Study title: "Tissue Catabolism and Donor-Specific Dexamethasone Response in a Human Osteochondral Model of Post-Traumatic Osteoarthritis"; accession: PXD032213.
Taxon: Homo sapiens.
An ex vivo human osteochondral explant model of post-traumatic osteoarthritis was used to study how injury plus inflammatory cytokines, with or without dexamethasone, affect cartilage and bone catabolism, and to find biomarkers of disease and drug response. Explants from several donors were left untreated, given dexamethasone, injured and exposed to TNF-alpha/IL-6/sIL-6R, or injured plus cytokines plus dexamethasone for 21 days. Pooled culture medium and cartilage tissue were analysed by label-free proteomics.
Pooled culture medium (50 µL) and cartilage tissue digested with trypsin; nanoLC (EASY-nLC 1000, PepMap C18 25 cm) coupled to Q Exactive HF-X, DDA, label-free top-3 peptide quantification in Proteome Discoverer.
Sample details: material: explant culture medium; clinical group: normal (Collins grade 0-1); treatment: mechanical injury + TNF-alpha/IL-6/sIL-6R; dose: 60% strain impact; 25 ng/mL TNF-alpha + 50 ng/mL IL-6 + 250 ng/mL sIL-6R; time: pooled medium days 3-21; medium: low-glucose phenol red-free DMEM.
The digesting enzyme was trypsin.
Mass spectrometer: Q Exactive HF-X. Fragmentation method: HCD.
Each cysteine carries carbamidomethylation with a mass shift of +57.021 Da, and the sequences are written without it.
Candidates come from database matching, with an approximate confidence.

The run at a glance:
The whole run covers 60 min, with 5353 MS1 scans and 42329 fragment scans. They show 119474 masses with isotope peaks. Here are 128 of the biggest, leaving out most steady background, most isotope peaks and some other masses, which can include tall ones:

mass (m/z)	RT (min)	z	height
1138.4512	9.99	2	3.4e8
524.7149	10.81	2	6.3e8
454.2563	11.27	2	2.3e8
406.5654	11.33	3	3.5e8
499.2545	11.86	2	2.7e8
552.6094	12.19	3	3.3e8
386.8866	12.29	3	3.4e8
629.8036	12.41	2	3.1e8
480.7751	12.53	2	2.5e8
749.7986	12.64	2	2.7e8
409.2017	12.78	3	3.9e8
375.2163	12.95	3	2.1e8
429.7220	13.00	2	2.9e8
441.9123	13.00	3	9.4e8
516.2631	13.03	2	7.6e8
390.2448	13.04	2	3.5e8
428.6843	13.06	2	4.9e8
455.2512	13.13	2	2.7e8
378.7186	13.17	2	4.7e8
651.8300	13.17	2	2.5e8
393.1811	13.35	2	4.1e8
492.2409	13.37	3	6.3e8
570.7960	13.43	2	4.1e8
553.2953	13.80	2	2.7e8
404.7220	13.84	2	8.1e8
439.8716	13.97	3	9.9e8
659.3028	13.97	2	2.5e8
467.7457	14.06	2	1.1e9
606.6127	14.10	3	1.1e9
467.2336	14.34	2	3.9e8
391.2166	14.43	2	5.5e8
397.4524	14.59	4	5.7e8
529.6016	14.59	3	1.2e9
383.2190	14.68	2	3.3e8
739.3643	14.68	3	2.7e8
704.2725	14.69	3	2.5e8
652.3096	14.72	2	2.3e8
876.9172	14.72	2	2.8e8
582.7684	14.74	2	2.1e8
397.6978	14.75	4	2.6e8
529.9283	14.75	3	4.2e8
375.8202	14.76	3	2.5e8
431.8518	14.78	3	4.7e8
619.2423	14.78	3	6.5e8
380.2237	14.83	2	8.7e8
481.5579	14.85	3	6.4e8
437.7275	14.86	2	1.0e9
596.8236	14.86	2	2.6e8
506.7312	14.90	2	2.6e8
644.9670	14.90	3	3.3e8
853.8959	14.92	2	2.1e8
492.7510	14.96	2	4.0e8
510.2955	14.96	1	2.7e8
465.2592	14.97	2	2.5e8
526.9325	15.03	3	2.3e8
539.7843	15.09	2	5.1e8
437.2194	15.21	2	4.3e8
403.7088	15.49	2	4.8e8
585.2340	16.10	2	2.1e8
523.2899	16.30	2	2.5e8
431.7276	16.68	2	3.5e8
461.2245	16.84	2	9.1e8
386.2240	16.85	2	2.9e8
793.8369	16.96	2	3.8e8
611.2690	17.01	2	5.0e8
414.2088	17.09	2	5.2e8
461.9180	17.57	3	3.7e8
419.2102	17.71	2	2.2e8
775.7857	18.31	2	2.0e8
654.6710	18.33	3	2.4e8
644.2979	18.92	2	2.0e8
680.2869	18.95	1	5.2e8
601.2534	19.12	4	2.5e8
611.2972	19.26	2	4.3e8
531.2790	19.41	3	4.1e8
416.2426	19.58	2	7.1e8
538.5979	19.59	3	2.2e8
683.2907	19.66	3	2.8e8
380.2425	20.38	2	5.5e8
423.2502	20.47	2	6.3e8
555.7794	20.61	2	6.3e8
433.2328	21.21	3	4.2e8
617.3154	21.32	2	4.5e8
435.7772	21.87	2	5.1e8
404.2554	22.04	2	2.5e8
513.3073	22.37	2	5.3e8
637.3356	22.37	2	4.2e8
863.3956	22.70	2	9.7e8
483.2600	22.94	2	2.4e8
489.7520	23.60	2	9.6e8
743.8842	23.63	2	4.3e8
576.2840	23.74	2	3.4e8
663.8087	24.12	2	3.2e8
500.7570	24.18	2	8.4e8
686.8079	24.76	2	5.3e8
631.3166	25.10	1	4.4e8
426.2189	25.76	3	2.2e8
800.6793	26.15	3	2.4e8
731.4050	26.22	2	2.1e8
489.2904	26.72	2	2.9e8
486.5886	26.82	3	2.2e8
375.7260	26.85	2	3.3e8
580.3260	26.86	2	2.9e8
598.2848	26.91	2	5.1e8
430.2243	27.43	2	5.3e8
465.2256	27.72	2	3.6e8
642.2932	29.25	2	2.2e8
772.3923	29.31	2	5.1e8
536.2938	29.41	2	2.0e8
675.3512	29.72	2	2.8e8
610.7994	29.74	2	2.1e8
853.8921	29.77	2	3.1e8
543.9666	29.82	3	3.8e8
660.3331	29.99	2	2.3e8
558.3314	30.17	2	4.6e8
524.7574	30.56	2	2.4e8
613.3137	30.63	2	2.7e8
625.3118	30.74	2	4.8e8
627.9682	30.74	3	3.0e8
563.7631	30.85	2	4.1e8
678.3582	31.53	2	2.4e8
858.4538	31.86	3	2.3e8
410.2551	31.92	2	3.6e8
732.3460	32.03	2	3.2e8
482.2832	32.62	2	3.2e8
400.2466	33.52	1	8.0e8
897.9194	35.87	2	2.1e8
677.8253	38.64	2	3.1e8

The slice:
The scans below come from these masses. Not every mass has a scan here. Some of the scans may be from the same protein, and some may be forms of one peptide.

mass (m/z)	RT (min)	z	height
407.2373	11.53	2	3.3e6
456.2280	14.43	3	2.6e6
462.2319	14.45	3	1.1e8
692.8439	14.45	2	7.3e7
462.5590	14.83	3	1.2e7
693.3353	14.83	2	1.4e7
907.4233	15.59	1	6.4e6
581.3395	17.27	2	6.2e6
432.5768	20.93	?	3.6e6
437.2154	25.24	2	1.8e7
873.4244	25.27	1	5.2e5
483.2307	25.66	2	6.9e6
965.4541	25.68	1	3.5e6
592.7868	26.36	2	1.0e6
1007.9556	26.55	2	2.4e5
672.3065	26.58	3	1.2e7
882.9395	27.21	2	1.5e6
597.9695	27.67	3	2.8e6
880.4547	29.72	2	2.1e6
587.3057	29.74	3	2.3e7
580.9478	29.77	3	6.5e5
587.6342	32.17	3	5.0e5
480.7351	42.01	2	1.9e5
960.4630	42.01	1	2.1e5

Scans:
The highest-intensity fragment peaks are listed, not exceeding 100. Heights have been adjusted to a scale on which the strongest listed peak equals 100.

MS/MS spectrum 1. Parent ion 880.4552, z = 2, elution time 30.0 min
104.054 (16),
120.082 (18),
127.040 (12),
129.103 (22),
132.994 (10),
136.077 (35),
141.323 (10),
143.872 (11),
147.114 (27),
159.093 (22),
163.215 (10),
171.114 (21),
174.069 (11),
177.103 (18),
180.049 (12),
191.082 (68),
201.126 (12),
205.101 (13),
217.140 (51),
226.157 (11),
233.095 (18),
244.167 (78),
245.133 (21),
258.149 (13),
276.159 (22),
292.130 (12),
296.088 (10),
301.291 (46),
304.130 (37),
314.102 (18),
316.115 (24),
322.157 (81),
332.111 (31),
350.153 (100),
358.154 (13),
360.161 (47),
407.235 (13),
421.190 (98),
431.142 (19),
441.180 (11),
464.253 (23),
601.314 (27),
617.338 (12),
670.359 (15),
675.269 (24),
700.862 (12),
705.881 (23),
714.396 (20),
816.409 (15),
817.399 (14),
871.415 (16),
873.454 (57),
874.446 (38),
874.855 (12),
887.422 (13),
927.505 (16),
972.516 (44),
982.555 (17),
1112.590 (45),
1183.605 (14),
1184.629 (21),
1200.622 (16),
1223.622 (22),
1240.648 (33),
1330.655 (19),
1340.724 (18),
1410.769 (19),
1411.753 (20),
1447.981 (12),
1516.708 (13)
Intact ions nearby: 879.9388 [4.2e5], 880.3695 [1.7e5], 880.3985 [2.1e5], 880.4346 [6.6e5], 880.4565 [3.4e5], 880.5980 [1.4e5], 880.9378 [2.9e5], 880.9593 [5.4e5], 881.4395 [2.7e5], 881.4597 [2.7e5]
Suggested sequence: YWAVQGQNVLHGYPK (99%)
From: Interstitial collagenase (MMP1, P03956)
Peak assignments:
- 129.10: y1-H2O
- 136.08: immonium Y
- 147.11: y1
- 159.09: immonium W
- 171.11: internal-AV
- 226.16: y2-H2O
- 244.17: y2
- 322.16: a2
- 350.15: b2
- 358.15: internal-HGY
- 407.24: y3
- 421.19: b3
- 464.25: y4
- 601.31: y5
- 670.36: y12²⁺
- 705.88: y13²⁺
- 714.40: y6
- 927.51: y8
- 1112.59: y10
- 1223.62: y11-NH3
- 1240.65: y11
- 1410.77: y13
Another precursor seems to contribute: MLDAEDIVGTARPDEK/2 at m/z 880.44, with b2 245.13, y2 276.16, b3 360.16, b6 675.27, b8 887.42, y9 972.52, y11 1200.62

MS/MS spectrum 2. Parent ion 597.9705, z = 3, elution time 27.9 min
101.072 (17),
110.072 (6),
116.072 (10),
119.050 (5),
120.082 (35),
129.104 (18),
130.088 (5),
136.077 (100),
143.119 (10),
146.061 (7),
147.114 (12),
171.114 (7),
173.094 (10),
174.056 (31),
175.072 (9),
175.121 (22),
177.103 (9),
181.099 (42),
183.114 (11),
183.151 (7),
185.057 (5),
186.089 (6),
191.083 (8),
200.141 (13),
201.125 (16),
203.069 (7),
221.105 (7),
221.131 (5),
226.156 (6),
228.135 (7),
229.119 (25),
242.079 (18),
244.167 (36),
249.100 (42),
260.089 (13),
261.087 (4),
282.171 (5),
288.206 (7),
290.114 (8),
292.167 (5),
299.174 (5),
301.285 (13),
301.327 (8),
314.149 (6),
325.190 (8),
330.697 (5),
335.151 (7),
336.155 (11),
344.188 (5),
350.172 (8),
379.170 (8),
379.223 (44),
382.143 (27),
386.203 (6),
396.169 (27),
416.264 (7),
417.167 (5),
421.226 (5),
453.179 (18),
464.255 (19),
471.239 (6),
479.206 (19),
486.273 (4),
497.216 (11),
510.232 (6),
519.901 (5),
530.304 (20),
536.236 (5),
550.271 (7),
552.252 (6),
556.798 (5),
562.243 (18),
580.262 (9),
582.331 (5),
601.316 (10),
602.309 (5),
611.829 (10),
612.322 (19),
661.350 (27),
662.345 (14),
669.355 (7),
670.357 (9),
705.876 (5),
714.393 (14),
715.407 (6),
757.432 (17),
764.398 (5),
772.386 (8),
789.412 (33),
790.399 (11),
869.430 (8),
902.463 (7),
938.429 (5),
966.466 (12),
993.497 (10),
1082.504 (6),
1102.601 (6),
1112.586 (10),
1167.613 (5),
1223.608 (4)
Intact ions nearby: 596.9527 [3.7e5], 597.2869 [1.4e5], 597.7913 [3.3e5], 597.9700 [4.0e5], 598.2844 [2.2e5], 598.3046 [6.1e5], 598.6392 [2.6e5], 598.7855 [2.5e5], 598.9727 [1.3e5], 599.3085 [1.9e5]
Relative to scan 1, the neutral mass is about 31.99 Da heavier. Shared peaks include that scan's y1, y2, y4, y5, y6, y10, y12²⁺ and y13²⁺. Moved by the same mass: that scan's b2 to 382.14, b3 to 453.18.
Suggested sequence: YW[+31.9898]AVQGQNVLHGYPK (90%)
From: Interstitial collagenase (MMP1, P03956)
Peak assignments:
- 101.07: immonium Q
- 110.07: immonium H
- 129.10: y1-H2O
- 130.09: y1-NH3
- 136.08: immonium Y
- 147.11: y1
- 226.16: y2-H2O
- 244.17: y2
- 299.17: internal-AVQ
- 314.15: internal-QGQ
- 382.14: b2
- 453.18: b3
- 464.26: y4
- 471.24: internal-LHGY
- 552.25: b4
- 556.80: y10²⁺
- 601.32: y5
- 612.32: y11-NH3²⁺
- 670.36: y12²⁺
- 705.88: y13²⁺
- 714.39: y6
- 1112.59: y10
- 1223.61: y11-NH3

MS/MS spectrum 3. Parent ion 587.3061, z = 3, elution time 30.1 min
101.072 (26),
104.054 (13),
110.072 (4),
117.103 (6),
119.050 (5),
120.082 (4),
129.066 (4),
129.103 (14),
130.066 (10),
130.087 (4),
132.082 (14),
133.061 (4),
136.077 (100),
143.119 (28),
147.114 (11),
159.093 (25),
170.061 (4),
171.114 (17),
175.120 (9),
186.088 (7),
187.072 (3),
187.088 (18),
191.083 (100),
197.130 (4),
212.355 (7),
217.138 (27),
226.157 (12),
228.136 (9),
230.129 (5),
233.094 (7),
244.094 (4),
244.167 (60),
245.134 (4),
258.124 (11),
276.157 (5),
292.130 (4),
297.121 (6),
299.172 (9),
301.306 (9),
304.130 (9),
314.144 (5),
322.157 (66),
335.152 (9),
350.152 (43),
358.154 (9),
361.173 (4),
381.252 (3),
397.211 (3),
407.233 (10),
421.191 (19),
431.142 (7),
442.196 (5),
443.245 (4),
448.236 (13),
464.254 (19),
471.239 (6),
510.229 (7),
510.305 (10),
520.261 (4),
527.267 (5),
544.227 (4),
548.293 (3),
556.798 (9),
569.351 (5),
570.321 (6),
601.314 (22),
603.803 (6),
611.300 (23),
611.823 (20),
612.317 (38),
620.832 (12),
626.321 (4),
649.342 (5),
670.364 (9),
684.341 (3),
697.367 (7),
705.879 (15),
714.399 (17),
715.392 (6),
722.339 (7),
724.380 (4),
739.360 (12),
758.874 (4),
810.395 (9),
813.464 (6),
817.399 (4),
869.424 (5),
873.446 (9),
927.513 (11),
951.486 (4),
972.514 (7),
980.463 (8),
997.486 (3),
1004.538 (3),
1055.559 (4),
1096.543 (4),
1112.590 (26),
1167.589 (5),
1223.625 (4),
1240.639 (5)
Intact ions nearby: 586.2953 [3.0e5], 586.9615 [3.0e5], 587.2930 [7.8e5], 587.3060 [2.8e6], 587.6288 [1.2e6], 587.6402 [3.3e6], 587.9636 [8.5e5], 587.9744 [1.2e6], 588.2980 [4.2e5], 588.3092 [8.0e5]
The same neutral mass as scan 1, at another charge and at about the same time. Recurring here: scan 1's y4, y5, y6, y8, y10, y11, y12²⁺ and y13²⁺.
Suggested sequence: YWAVQGQNVLHGYPK (99%)
From: Interstitial collagenase (MMP1, P03956)
Peak assignments:
- 101.07: immonium Q
- 110.07: immonium H
- 129.10: y1-H2O
- 130.09: y1-NH3
- 136.08: immonium Y
- 143.12: internal-AV-CO
- 147.11: y1
- 159.09: immonium W
- 171.11: internal-AV
- 186.09: internal-QG
- 226.16: y2-H2O
- 228.14: internal-VQ
- 230.13: internal-WA-CO
- 244.17: y2
- 258.12: internal-WA
- 299.17: internal-AVQ
- 322.16: a2
- 350.15: b2
- 358.15: internal-HGY
- 407.23: y3
- 421.19: b3
- 464.25: y4
- 471.24: internal-LHGY
- 520.26: b4
- 548.29: y10-NH3²⁺
- 556.80: y10²⁺
- 601.31: y5
- 612.32: y11-NH3²⁺
- 620.83: y11²⁺
- 670.36: y12²⁺
- 697.37: y6-NH3
- 705.88: y13²⁺
- 714.40: y6
- 758.87: b13²⁺
- 813.46: y7
- 927.51: y8
- 1055.56: y9
- 1112.59: y10
- 1223.63: y11-NH3
- 1240.64: y11

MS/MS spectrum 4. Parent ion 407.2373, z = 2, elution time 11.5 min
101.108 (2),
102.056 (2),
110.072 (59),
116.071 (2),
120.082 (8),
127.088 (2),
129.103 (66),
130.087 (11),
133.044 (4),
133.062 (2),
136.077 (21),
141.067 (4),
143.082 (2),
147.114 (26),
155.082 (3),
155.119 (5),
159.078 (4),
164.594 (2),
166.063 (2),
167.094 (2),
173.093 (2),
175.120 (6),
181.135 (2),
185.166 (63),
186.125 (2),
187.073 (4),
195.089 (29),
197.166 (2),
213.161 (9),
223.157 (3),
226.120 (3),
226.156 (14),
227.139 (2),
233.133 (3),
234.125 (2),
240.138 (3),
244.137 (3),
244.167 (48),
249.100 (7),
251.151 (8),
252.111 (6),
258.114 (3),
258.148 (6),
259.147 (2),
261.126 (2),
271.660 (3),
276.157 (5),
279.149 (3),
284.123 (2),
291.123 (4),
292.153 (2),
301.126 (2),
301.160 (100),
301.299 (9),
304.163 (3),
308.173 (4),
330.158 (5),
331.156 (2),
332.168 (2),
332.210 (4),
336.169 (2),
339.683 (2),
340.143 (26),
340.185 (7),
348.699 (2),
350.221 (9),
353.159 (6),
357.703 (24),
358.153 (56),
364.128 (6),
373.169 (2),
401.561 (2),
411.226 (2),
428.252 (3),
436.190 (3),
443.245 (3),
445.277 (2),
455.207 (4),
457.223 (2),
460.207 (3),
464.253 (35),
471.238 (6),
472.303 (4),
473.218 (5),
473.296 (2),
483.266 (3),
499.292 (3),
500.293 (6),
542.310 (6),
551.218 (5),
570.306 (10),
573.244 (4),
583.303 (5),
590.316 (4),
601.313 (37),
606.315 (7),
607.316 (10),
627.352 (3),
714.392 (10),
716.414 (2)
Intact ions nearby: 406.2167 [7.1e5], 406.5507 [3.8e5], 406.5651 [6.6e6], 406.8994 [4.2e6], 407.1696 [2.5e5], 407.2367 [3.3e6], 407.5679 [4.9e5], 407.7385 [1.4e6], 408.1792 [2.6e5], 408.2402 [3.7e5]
Against scan 1, the neutral mass is about 946.44 Da lighter. Shared peaks include that scan's y1, y2, y4, y5 and y6.
Suggested sequence: VLHGYPK (95%)
From: Interstitial collagenase (MMP1, P03956)
Peak assignments:
- 101.11: immonium K
- 110.07: immonium H
- 129.10: y1-H2O
- 130.09: y1-NH3
- 136.08: immonium Y
- 147.11: y1
- 167.09: internal-HG-CO
- 185.17: a2
- 195.09: internal-HG
- 213.16: b2
- 223.16: internal-LH-CO
- 226.16: y2-H2O
- 227.14: y2-NH3
- 244.17: y2
- 251.15: internal-LH
- 261.13: internal-YP
- 301.16: y5²⁺
- 308.17: internal-LHG
- 332.21: b3-H2O
- 350.22: b3
- 357.70: y6²⁺
- 358.15: internal-HGY
- 455.21: internal-HGYP
- 464.25: y4
- 471.24: internal-LHGY
- 542.31: a5
- 570.31: b5
- 601.31: y5
- 714.39: y6

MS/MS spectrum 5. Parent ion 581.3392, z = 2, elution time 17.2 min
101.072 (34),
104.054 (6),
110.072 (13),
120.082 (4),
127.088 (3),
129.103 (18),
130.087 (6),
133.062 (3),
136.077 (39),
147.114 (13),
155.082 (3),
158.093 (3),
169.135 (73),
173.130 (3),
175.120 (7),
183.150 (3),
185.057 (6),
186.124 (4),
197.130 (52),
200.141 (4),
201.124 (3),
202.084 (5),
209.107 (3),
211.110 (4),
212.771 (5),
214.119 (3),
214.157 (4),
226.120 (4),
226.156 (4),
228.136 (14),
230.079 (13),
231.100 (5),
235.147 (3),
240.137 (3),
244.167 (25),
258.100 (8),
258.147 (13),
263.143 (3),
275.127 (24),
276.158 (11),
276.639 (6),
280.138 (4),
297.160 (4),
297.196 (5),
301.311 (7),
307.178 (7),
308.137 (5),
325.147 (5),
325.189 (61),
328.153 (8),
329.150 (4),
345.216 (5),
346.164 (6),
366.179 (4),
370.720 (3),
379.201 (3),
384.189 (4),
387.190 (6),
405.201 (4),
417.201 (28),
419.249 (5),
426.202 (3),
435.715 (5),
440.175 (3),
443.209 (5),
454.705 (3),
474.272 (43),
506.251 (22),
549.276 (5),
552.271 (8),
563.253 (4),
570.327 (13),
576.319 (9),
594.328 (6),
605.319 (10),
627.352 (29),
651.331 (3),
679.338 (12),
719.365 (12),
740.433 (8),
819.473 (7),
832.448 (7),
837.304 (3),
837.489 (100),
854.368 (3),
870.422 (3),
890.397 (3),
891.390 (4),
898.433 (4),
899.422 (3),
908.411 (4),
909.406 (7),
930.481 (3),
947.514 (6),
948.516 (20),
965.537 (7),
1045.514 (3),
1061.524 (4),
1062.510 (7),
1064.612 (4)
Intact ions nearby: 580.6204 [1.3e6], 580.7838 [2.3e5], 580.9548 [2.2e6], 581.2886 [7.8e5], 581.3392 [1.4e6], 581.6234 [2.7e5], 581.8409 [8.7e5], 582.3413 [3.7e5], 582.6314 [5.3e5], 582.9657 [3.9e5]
Suggested sequence: PVQPIGPQTPK (99%)
From: Interstitial collagenase (MMP1, P03956)
Peak assignments:
- 101.07: immonium Q
- 127.09: internal-GP-CO
- 129.10: y1-H2O
- 130.09: y1-NH3
- 147.11: y1
- 155.08: internal-GP
- 169.14: a2
- 197.13: b2
- 200.14: internal-VQ-CO
- 226.12: internal-QP
- 226.16: y2-H2O
- 228.14: internal-VQ
- 244.17: y2
- 297.20: a3
- 307.18: b3-H2O
- 325.19: b3
- 345.22: y3
- 370.72: y7²⁺
- 384.19: internal-GPQT
- 419.25: y8²⁺
- 474.27: y9-H2O²⁺
- 570.33: y5
- 594.33: internal-PIGPQT
- 627.35: y6
- 740.43: y7
- 819.47: y8-H2O
- 837.49: y8
- 948.52: y9-NH3
- 965.54: y9
- 1064.61: y10

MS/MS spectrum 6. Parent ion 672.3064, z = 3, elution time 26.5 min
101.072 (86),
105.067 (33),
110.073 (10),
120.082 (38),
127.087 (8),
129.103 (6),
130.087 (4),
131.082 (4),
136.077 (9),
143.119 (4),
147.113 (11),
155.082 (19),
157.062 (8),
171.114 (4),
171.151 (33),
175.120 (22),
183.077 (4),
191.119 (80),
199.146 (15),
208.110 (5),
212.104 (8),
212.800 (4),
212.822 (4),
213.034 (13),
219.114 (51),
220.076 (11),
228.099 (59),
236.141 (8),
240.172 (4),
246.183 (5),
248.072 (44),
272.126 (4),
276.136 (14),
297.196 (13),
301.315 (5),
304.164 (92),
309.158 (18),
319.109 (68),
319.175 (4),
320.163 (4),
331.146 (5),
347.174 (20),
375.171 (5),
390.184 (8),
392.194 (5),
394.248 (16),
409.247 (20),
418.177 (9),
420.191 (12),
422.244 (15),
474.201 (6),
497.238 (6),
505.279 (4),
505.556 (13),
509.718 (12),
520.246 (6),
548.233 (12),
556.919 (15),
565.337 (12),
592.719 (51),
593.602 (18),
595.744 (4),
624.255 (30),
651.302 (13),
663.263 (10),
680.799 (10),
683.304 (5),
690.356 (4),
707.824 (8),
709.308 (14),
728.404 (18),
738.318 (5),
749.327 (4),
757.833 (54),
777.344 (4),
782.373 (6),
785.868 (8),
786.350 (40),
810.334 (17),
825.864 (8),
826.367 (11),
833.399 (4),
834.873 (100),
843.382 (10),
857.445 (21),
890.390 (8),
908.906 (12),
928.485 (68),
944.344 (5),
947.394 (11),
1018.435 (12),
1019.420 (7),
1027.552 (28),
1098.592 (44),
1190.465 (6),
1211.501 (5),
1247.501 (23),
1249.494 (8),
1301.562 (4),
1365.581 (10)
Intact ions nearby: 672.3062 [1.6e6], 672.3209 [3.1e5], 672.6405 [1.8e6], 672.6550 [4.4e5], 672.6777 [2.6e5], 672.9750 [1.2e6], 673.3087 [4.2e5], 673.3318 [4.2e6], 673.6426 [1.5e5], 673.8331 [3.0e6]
Suggested sequence: AFQPGPGIGGDAHFDEDER (99%)
From: Interstitial collagenase (MMP1, P03956)
Peak assignments:
- 101.07: immonium Q
- 110.07: immonium H
- 120.08: immonium F
- 127.09: internal-PG-CO
- 143.12: internal-GI-CO
- 155.08: internal-PG
- 171.11: internal-GI
- 175.12: y1
- 191.12: a2
- 212.10: internal-GPG
- 219.11: b2
- 276.14: internal-FQ
- 304.16: y2
- 309.16: internal-PGPG
- 319.18: a3
- 347.17: b3
- 422.24: internal-PGPGI
- 474.20: y7²⁺
- 497.24: internal-PGIGGD
- 509.72: y8²⁺
- 548.23: y4
- 556.92: y16³⁺
- 595.74: y10²⁺
- 624.26: y11²⁺
- 663.26: y5
- 680.80: y12²⁺
- 709.31: y13²⁺
- 749.33: y14-NH3²⁺
- 757.83: y14²⁺
- 777.34: y15-H2O²⁺
- 786.35: y15²⁺
- 810.33: y6
- 825.86: y16-H2O²⁺
- 826.37: y16-NH3²⁺
- 834.87: y16²⁺
- 890.39: y17-NH3²⁺
- 947.39: y7
- 1018.44: y8
- 1247.50: y11

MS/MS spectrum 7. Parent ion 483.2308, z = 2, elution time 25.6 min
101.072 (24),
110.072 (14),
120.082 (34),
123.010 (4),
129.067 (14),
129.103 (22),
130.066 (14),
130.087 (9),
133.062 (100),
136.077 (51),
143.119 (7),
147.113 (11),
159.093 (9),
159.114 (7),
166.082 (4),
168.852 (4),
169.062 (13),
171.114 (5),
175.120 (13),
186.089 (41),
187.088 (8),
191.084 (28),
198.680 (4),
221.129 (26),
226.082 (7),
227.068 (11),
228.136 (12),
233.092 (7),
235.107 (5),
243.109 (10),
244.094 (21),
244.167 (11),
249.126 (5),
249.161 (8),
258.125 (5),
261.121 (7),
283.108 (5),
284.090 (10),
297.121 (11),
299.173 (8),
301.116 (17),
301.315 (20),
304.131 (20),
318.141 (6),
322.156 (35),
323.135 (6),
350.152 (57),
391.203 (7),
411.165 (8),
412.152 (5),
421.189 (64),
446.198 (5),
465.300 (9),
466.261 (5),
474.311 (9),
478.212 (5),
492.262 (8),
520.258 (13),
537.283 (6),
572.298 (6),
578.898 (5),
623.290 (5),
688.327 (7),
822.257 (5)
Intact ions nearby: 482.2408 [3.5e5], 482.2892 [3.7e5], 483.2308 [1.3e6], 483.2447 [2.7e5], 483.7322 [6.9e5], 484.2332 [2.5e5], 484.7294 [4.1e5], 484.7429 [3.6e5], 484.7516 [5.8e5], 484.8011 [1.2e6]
Against scan 1, the neutral mass is about 794.45 Da lighter. Shared peaks include that scan's b2 and b3. Shifted by that mass: that scan's y8 to 133.06 (y1 here), y10 to 318.14 (y3 here), y11 to 446.20 (y4 here).
Suggested sequence: YWAVQGQN (99%)
From: Interstitial collagenase (MMP1, P03956)
Peak assignments:
- 101.07: immonium Q
- 133.06: y1
- 136.08: immonium Y
- 143.12: internal-AV-CO
- 159.09: immonium W
- 171.11: internal-AV
- 186.09: internal-QG
- 228.14: internal-VQ
- 243.11: y2-H2O
- 244.09: y2-NH3
- 258.13: internal-WA
- 261.12: y2
- 299.17: internal-AVQ
- 301.12: y3-NH3
- 318.14: y3
- 322.16: a2
- 350.15: b2
- 421.19: b3
- 446.20: y4
- 492.26: a4
- 520.26: b4

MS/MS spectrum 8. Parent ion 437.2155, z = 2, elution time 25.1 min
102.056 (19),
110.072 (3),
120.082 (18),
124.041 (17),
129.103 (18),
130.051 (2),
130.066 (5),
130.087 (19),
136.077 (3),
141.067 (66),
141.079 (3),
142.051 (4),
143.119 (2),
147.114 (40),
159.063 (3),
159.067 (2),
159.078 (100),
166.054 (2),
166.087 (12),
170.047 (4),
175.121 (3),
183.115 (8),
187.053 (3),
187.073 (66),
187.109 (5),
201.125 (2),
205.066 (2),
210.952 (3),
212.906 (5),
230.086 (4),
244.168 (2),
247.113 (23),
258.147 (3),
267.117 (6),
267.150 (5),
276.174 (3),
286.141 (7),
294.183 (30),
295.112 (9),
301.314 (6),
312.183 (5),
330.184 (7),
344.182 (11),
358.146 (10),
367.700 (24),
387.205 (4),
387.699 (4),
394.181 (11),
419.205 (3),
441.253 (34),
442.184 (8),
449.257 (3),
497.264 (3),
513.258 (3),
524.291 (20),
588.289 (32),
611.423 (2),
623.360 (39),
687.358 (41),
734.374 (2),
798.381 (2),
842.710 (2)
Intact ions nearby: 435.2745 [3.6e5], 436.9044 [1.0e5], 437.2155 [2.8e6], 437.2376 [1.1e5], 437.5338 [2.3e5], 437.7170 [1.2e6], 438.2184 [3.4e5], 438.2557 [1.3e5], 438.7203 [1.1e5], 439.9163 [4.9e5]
Suggested sequence: GEVM[+15.9949]FFK (99%)
From: Interstitial collagenase (MMP1, P03956)
Peak assignments:
- 102.06: immonium E
- 120.08: immonium F
- 129.10: y1-H2O
- 130.09: y1-NH3
- 147.11: y1
- 159.08: a2
- 187.07: b2
- 247.11: internal-VM[+15.9949]
- 258.15: a3
- 267.12: internal-M[+15.9949]F-CO
- 276.17: y2-H2O
- 286.14: b3
- 294.18: y2
- 295.11: internal-M[+15.9949]F
- 312.18: y5-CH4SO²⁺
- 344.18: y5²⁺
- 394.18: internal-VM[+15.9949]F
- 441.25: y3
- 442.18: internal-M[+15.9949]FF
- 524.29: y4-CH4SO
- 588.29: y4
- 623.36: y5-CH4SO
- 687.36: y5

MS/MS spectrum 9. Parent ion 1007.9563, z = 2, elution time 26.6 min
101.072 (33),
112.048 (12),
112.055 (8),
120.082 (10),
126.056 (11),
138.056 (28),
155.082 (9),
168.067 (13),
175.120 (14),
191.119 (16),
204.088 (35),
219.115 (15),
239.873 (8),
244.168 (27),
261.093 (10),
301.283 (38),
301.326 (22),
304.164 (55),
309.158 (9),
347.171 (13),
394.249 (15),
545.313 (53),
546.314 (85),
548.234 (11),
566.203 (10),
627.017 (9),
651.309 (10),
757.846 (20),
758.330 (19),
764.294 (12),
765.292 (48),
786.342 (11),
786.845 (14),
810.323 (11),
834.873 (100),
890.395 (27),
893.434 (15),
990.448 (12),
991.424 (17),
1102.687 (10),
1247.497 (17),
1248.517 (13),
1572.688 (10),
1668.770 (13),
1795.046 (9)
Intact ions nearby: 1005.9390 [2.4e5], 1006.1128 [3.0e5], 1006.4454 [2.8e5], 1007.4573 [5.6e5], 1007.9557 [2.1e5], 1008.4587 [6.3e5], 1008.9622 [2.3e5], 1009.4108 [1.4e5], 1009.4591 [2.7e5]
Same neutral mass as scan 6, at another charge and at about the same time. Recurring here: scan 6's y1, y2, y4, y6, y11, y14²⁺, y15²⁺ and y16²⁺.
Suggested sequence: AFQPGPGIGGDAHFDEDER (90%)
From: Interstitial collagenase (MMP1, P03956)
Peak assignments:
- 101.07: immonium Q
- 120.08: immonium F
- 175.12: y1
- 191.12: a2
- 219.12: b2
- 304.16: y2
- 309.16: internal-PGPG
- 347.17: b3
- 548.23: y4
- 757.85: y14²⁺
- 786.34: y15²⁺
- 786.85: y15²⁺ iso1
- 810.32: y6
- 834.87: y16²⁺
- 890.40: y17-NH3²⁺
- 1247.50: y11

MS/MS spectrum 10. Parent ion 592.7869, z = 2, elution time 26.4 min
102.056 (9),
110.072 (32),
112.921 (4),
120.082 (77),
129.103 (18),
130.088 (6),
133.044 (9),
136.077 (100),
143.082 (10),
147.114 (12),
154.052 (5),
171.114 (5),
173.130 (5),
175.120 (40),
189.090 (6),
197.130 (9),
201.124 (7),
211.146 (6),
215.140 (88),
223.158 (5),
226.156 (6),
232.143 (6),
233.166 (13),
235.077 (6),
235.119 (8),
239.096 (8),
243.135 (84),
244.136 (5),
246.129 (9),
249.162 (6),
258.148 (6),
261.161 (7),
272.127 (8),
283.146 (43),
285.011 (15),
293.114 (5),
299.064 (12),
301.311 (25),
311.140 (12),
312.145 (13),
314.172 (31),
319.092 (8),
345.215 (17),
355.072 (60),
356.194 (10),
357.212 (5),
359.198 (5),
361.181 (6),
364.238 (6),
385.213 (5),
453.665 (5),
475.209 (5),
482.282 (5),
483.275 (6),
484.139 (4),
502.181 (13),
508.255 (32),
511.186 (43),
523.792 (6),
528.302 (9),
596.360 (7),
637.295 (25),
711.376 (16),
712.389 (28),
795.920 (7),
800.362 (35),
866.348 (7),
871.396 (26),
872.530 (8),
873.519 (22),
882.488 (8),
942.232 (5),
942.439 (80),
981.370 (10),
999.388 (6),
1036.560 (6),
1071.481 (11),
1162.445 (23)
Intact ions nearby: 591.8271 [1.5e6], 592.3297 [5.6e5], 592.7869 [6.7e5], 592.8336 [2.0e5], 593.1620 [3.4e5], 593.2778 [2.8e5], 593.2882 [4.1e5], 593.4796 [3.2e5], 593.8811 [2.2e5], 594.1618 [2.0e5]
Suggested sequence: LEAAYEFADR (99%)
From: Interstitial collagenase (MMP1, P03956)
Peak assignments:
- 102.06: immonium E
- 120.08: immonium F
- 136.08: immonium Y
- 143.08: internal-AA
- 175.12: y1
- 215.14: a2
- 243.14: b2
- 272.13: internal-EAA
- 293.11: internal-YE
- 314.17: b3
- 357.21: a4
- 361.18: y3
- 385.21: b4
- 508.26: y4
- 637.30: y5
- 800.36: y6
- 871.40: y7
- 942.44: y8
- 1071.48: y9

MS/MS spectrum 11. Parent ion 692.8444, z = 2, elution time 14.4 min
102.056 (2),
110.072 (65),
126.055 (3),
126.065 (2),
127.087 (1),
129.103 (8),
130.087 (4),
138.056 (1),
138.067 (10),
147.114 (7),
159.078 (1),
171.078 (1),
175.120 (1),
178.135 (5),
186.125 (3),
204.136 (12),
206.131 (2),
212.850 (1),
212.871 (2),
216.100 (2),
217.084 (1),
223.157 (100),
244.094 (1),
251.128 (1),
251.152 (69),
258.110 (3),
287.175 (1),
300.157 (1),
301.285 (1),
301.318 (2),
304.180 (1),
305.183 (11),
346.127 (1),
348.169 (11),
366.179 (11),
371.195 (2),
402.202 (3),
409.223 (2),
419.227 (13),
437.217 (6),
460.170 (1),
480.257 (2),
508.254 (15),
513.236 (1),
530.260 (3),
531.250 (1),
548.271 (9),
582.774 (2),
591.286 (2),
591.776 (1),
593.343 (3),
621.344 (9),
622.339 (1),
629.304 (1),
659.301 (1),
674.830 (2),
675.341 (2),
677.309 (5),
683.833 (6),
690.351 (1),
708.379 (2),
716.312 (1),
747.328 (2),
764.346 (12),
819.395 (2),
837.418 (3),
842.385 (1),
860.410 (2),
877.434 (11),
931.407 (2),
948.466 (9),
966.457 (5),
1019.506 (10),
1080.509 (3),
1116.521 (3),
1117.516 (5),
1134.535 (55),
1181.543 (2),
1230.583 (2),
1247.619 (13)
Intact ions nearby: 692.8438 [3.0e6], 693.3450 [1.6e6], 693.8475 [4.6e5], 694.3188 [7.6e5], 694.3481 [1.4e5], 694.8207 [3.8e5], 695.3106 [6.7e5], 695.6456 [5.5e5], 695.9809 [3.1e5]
Suggested sequence: HIDAALSEENTGK (99%)
From: Interstitial collagenase (MMP1, P03956)
Peak assignments:
- 102.06: immonium E
- 110.07: immonium H
- 129.10: y1-H2O
- 130.09: y1-NH3
- 147.11: y1
- 159.08: internal-TG
- 186.13: y2-H2O
- 204.14: y2
- 216.10: internal-NT
- 217.08: internal-SE
- 223.16: a2
- 244.09: internal-EN
- 251.15: b2
- 258.11: internal-DAA
- 287.18: y3-H2O
- 300.16: internal-IDA
- 305.18: y3
- 346.13: internal-SEE
- 348.17: b3-H2O
- 366.18: b3
- 371.20: internal-IDAA
- 402.20: y4-NH3
- 409.22: a4
- 419.23: y4
- 437.22: b4
- 460.17: internal-SEEN
- 480.26: a5
- 508.25: b5
- 530.26: y5-H2O
- 531.25: y5-NH3
- 548.27: y5
- 591.29: b11²⁺
- 593.34: a6
- 621.34: b6
- 659.30: y6-H2O
- 677.31: y6
- 683.83: parent-H2O²⁺
- 708.38: b7
- 747.33: y7-NH3
- 764.35: y7
- 819.40: b8-H2O
- 837.42: b8
- 860.41: y8-NH3
- 877.43: y8
- 948.47: y9
- 966.46: b9
- 1019.51: y10
- 1080.51: b10
- 1116.52: y11-H2O
- 1117.52: y11-NH3
- 1134.54: y11
- 1181.54: b11
- 1230.58: y12-NH3
- 1247.62: y12

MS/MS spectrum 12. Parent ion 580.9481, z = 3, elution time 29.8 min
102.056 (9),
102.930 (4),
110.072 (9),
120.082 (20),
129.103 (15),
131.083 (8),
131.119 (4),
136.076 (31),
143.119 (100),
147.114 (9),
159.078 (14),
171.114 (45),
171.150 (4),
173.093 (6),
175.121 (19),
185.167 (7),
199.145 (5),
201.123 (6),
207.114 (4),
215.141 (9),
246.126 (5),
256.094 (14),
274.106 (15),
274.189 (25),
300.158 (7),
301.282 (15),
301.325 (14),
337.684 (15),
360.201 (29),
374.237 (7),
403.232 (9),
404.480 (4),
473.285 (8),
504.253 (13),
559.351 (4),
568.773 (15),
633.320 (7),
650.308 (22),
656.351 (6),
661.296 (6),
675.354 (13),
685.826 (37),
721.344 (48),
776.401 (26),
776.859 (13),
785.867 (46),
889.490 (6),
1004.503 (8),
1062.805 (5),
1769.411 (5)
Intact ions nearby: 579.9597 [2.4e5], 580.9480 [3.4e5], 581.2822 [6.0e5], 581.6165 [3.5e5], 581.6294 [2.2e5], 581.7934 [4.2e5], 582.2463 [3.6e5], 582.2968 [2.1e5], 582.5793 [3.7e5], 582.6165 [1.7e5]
Suggested sequence: GLEAAYEFADRDEVR (99%)
From: Interstitial collagenase (MMP1, P03956)
Peak assignments:
- 102.06: immonium E
- 120.08: immonium F
- 136.08: immonium Y
- 143.12: a2
- 171.11: b2
- 175.12: y1
- 274.19: y2
- 300.16: b3
- 337.68: y5²⁺
- 403.23: y3
- 504.25: y8²⁺
- 568.77: y9²⁺
- 650.31: y10²⁺
- 656.35: y5-H2O
- 661.30: b12-NH3²⁺
- 685.83: y11²⁺
- 721.34: y12²⁺
- 776.86: y13-H2O²⁺
- 785.87: y13²⁺

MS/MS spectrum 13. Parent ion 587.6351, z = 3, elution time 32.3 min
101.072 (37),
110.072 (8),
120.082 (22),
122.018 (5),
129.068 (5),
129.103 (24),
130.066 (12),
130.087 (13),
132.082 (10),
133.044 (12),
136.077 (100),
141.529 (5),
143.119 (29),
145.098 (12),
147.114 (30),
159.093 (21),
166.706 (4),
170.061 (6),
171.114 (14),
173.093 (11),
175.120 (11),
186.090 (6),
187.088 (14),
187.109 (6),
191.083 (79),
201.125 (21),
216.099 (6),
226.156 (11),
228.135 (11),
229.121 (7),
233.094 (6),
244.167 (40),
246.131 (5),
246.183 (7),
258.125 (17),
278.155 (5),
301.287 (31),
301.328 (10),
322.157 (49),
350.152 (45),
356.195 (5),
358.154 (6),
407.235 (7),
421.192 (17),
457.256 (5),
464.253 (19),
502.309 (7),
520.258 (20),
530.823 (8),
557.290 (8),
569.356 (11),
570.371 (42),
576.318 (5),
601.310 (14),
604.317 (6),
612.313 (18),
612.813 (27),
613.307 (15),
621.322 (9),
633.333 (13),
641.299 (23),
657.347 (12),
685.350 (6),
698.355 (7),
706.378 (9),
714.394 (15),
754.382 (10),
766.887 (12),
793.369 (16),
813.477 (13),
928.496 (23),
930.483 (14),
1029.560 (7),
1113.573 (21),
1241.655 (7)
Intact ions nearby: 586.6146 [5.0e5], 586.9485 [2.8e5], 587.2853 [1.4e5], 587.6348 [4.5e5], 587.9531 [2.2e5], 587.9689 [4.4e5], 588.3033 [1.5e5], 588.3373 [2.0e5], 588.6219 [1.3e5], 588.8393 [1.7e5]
Against scan 3, the neutral mass is about 0.99 Da heavier. The peaks in common include scan 3's b4, y1, y2, y3, y4, y5, y6 and y7. Shifted by that mass, divided by the ion's charge: that scan's y8 to 928.50, y10 to 1113.57, y10²⁺ to 557.29, y11²⁺ to 621.32, y13²⁺ to 706.38.
Suggested sequence: YWAVQGQN[+0.9840]VLHGYPK (98%)
From: Interstitial collagenase (MMP1, P03956)
Peak assignments:
- 101.07: immonium Q
- 110.07: immonium H
- 129.10: y1-H2O
- 130.09: y1-NH3
- 136.08: immonium Y
- 143.12: internal-AV-CO
- 147.11: y1
- 159.09: immonium W
- 171.11: internal-AV
- 186.09: internal-QG
- 226.16: y2-H2O
- 228.14: internal-VQ
- 244.17: y2
- 258.13: internal-WA
- 322.16: a2
- 350.15: b2
- 356.20: internal-AVQG
- 358.15: internal-HGY
- 407.24: y3
- 421.19: b3
- 464.25: y4
- 520.26: b4
- 557.29: y10²⁺
- 601.31: y5
- 612.81: y11-NH3²⁺
- 621.32: y11²⁺
- 706.38: y13²⁺
- 714.39: y6
- 813.48: y7
- 928.50: y8
- 1113.57: y10
- 1241.66: y11

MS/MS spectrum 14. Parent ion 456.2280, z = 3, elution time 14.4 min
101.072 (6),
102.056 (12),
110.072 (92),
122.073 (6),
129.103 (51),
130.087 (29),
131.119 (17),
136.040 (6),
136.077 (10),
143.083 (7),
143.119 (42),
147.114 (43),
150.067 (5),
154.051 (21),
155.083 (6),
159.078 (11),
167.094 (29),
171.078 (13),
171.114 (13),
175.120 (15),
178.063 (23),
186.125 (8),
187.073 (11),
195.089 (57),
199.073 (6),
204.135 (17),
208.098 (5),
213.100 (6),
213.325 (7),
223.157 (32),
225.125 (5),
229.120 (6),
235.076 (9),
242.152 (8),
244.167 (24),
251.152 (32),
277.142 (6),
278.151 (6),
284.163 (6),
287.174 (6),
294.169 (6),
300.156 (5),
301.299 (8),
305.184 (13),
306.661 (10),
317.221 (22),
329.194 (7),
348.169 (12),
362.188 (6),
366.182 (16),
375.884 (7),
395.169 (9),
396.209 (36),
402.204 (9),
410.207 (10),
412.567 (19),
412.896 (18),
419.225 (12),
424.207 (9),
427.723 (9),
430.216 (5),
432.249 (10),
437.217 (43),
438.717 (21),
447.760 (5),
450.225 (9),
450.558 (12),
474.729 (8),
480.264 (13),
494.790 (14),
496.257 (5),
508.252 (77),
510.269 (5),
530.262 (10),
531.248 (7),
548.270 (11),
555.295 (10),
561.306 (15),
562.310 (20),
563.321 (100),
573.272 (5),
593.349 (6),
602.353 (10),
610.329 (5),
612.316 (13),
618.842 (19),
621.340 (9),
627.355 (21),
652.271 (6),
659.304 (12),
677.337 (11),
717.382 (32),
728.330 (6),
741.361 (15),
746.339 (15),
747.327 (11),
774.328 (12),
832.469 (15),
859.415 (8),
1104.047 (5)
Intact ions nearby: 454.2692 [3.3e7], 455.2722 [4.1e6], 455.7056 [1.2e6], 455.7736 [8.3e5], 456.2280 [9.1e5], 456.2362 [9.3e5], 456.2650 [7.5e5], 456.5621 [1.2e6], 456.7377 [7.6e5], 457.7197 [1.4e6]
Suggested sequence: HIDAALS[-18.0106]EENTGK (50%) / HIDAALSE[-18.0106]ENTGK (40%)
From: Interstitial collagenase (MMP1, P03956)
Peak assignments under the best match:
- 102.06: immonium E
- 110.07: immonium H
- 129.10: y1-H2O
- 130.09: y1-NH3
- 147.11: y1
- 186.13: y2-H2O
- 204.14: y2
- 223.16: a2
- 251.15: b2
- 287.17: y3-H2O
- 300.16: internal-IDA
- 305.18: y3
- 348.17: b3-H2O
- 366.18: b3
- 402.20: y4-NH3
- 410.21: b8²⁺
- 419.23: y4
- 430.22: y8²⁺
- 437.22: b4
- 450.23: parent-H2O³⁺
- 450.56: parent-NH3³⁺
- 474.73: b9²⁺
- 480.26: a5
- 508.25: b5
- 530.26: y5-H2O
- 531.25: y5-NH3
- 548.27: y5
- 573.27: b11-H2O²⁺
- 593.35: a6
- 621.34: b6
- 659.30: y6-H2O
- 728.33: y7-H2O
- 746.34: y7
- 859.42: y8

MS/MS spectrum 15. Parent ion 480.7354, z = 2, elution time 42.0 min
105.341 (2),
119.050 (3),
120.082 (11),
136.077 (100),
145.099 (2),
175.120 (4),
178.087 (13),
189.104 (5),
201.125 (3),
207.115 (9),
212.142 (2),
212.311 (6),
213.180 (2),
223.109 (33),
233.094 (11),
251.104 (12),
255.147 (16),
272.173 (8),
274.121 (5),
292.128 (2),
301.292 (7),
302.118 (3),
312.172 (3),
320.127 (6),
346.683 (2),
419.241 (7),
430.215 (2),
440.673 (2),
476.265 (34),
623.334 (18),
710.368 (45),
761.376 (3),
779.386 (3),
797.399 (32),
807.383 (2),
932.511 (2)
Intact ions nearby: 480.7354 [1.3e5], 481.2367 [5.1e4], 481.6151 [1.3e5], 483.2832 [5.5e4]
Suggested sequence: YSSFGFPR (99%)
From: Interstitial collagenase (MMP1, P03956)
Peak assignments:
- 120.08: immonium F
- 136.08: immonium Y
- 175.12: y1
- 223.11: a2
- 233.09: b2-H2O
- 251.10: b2
- 255.15: y2-NH3
- 272.17: y2
- 274.12: internal-SFG-H2O
- 292.13: internal-SFG
- 312.17: y5²⁺
- 320.13: b3-H2O
- 346.68: y6-H2O²⁺
- 419.24: y3
- 476.27: y4
- 623.33: y5
- 710.37: y6
- 779.39: y7-H2O
- 797.40: y7

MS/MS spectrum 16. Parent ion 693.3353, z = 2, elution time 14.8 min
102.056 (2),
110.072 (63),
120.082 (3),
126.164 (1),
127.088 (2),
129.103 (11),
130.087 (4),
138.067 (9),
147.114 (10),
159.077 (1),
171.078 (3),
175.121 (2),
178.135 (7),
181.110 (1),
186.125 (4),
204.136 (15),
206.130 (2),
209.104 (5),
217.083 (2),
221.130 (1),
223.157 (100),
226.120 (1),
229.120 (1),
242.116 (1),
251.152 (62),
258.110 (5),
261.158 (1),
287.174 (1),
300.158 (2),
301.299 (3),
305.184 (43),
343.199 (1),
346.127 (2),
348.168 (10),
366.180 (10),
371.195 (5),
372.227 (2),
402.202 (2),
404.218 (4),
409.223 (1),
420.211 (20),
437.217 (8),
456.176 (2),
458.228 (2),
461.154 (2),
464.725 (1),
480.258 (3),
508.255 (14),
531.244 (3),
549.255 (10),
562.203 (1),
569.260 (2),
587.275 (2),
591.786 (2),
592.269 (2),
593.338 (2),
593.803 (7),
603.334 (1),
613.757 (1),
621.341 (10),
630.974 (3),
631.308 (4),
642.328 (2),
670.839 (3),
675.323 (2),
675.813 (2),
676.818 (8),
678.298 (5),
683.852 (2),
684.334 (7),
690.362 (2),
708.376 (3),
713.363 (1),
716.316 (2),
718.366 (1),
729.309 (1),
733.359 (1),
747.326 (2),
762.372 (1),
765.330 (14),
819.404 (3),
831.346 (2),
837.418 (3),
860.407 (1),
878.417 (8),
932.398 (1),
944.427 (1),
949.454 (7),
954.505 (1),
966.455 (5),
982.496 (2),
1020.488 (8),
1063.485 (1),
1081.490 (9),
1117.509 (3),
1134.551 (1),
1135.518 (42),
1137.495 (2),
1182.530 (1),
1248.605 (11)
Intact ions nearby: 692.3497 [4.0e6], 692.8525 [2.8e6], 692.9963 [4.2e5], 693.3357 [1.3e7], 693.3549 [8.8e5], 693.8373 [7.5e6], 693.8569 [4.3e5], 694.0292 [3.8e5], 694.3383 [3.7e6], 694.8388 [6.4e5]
Against scan 11, the neutral mass is about 0.98 Da heavier. The peaks in common include that scan's b5, b6, b7, b8, b9, y1, y2 and y3. Moved by the same mass: that scan's b10 to 1081.49, b11 to 1182.53, y4 to 420.21, y5 to 549.26, y6 to 678.30.
Suggested sequence: HIDAALSEEN[+0.9840]TGK (99%)
From: Interstitial collagenase (MMP1, P03956)
Peak assignments:
- 102.06: immonium E
- 110.07: immonium H
- 129.10: y1-H2O
- 130.09: y1-NH3
- 147.11: y1
- 159.08: internal-TG
- 186.13: y2-H2O
- 204.14: y2
- 217.08: internal-SE
- 223.16: a2
- 229.12: internal-ID
- 251.15: b2
- 258.11: internal-DAA
- 287.17: y3-H2O
- 300.16: internal-IDA
- 305.18: y3
- 343.20: internal-AALS
- 346.13: internal-SEE
- 348.17: b3-H2O
- 366.18: b3
- 371.20: internal-IDAA
- 402.20: y4-H2O
- 409.22: a4
- 420.21: y4
- 437.22: b4
- 461.15: internal-SEEN[+0.9840]
- 480.26: a5
- 508.26: b5
- 531.24: y5-H2O
- 549.26: y5
- 603.33: b6-H2O
- 621.34: b6
- 678.30: y6
- 684.33: parent-H2O²⁺
- 690.36: b7-H2O
- 708.38: b7
- 747.33: y7-H2O
- 765.33: y7
- 819.40: b8-H2O
- 837.42: b8
- 860.41: y8-H2O
- 878.42: y8
- 949.45: y9
- 966.46: b9
- 1020.49: y10
- 1063.49: b10-H2O
- 1081.49: b10
- 1117.51: y11-H2O
- 1135.52: y11
- 1182.53: b11
- 1248.61: y12

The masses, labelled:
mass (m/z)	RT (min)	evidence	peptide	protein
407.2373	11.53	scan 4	VLHGYPK	MMP1
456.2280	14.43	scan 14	HIDAALS[-18.0106]EENTGK (site uncertain)	MMP1
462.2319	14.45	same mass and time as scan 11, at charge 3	HIDAALSEENTGK	MMP1
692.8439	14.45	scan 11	HIDAALSEENTGK	MMP1
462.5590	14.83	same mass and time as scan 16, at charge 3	HIDAALSEEN[+0.9840]TGK	MMP1
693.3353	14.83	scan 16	HIDAALSEEN[+0.9840]TGK	MMP1
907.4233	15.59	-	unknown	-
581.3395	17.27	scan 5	PVQPIGPQTPK	MMP1
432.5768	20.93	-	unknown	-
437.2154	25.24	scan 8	GEVM[+15.9949]FFK	MMP1
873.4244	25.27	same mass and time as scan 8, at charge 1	GEVM[+15.9949]FFK	MMP1
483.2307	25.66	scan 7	YWAVQGQN	MMP1
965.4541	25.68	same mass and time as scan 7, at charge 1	YWAVQGQN	MMP1
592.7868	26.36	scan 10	LEAAYEFADR	MMP1
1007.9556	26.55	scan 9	AFQPGPGIGGDAHFDEDER	MMP1
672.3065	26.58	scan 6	AFQPGPGIGGDAHFDEDER	MMP1
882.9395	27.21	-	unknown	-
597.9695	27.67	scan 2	YW[+31.9898]AVQGQNVLHGYPK	MMP1
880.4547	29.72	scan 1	YWAVQGQNVLHGYPK	MMP1
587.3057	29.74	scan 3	YWAVQGQNVLHGYPK	MMP1
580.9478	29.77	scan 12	GLEAAYEFADRDEVR	MMP1
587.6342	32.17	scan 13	YWAVQGQN[+0.9840]VLHGYPK	MMP1
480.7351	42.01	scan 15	YSSFGFPR	MMP1
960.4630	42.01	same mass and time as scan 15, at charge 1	YSSFGFPR	MMP1

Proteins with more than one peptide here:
- Scans 1, 2, 3, 4, 5, 6, 7, 8, 9, 10, 11, 12, 13, 14, 15 and 16: 10 peptides of Interstitial collagenase (MMP1, P03956). These scans cover residues 184-202, 266-276, 292-298, 327-341, 348-362, 365-372 and 376-388 of its 469 residues.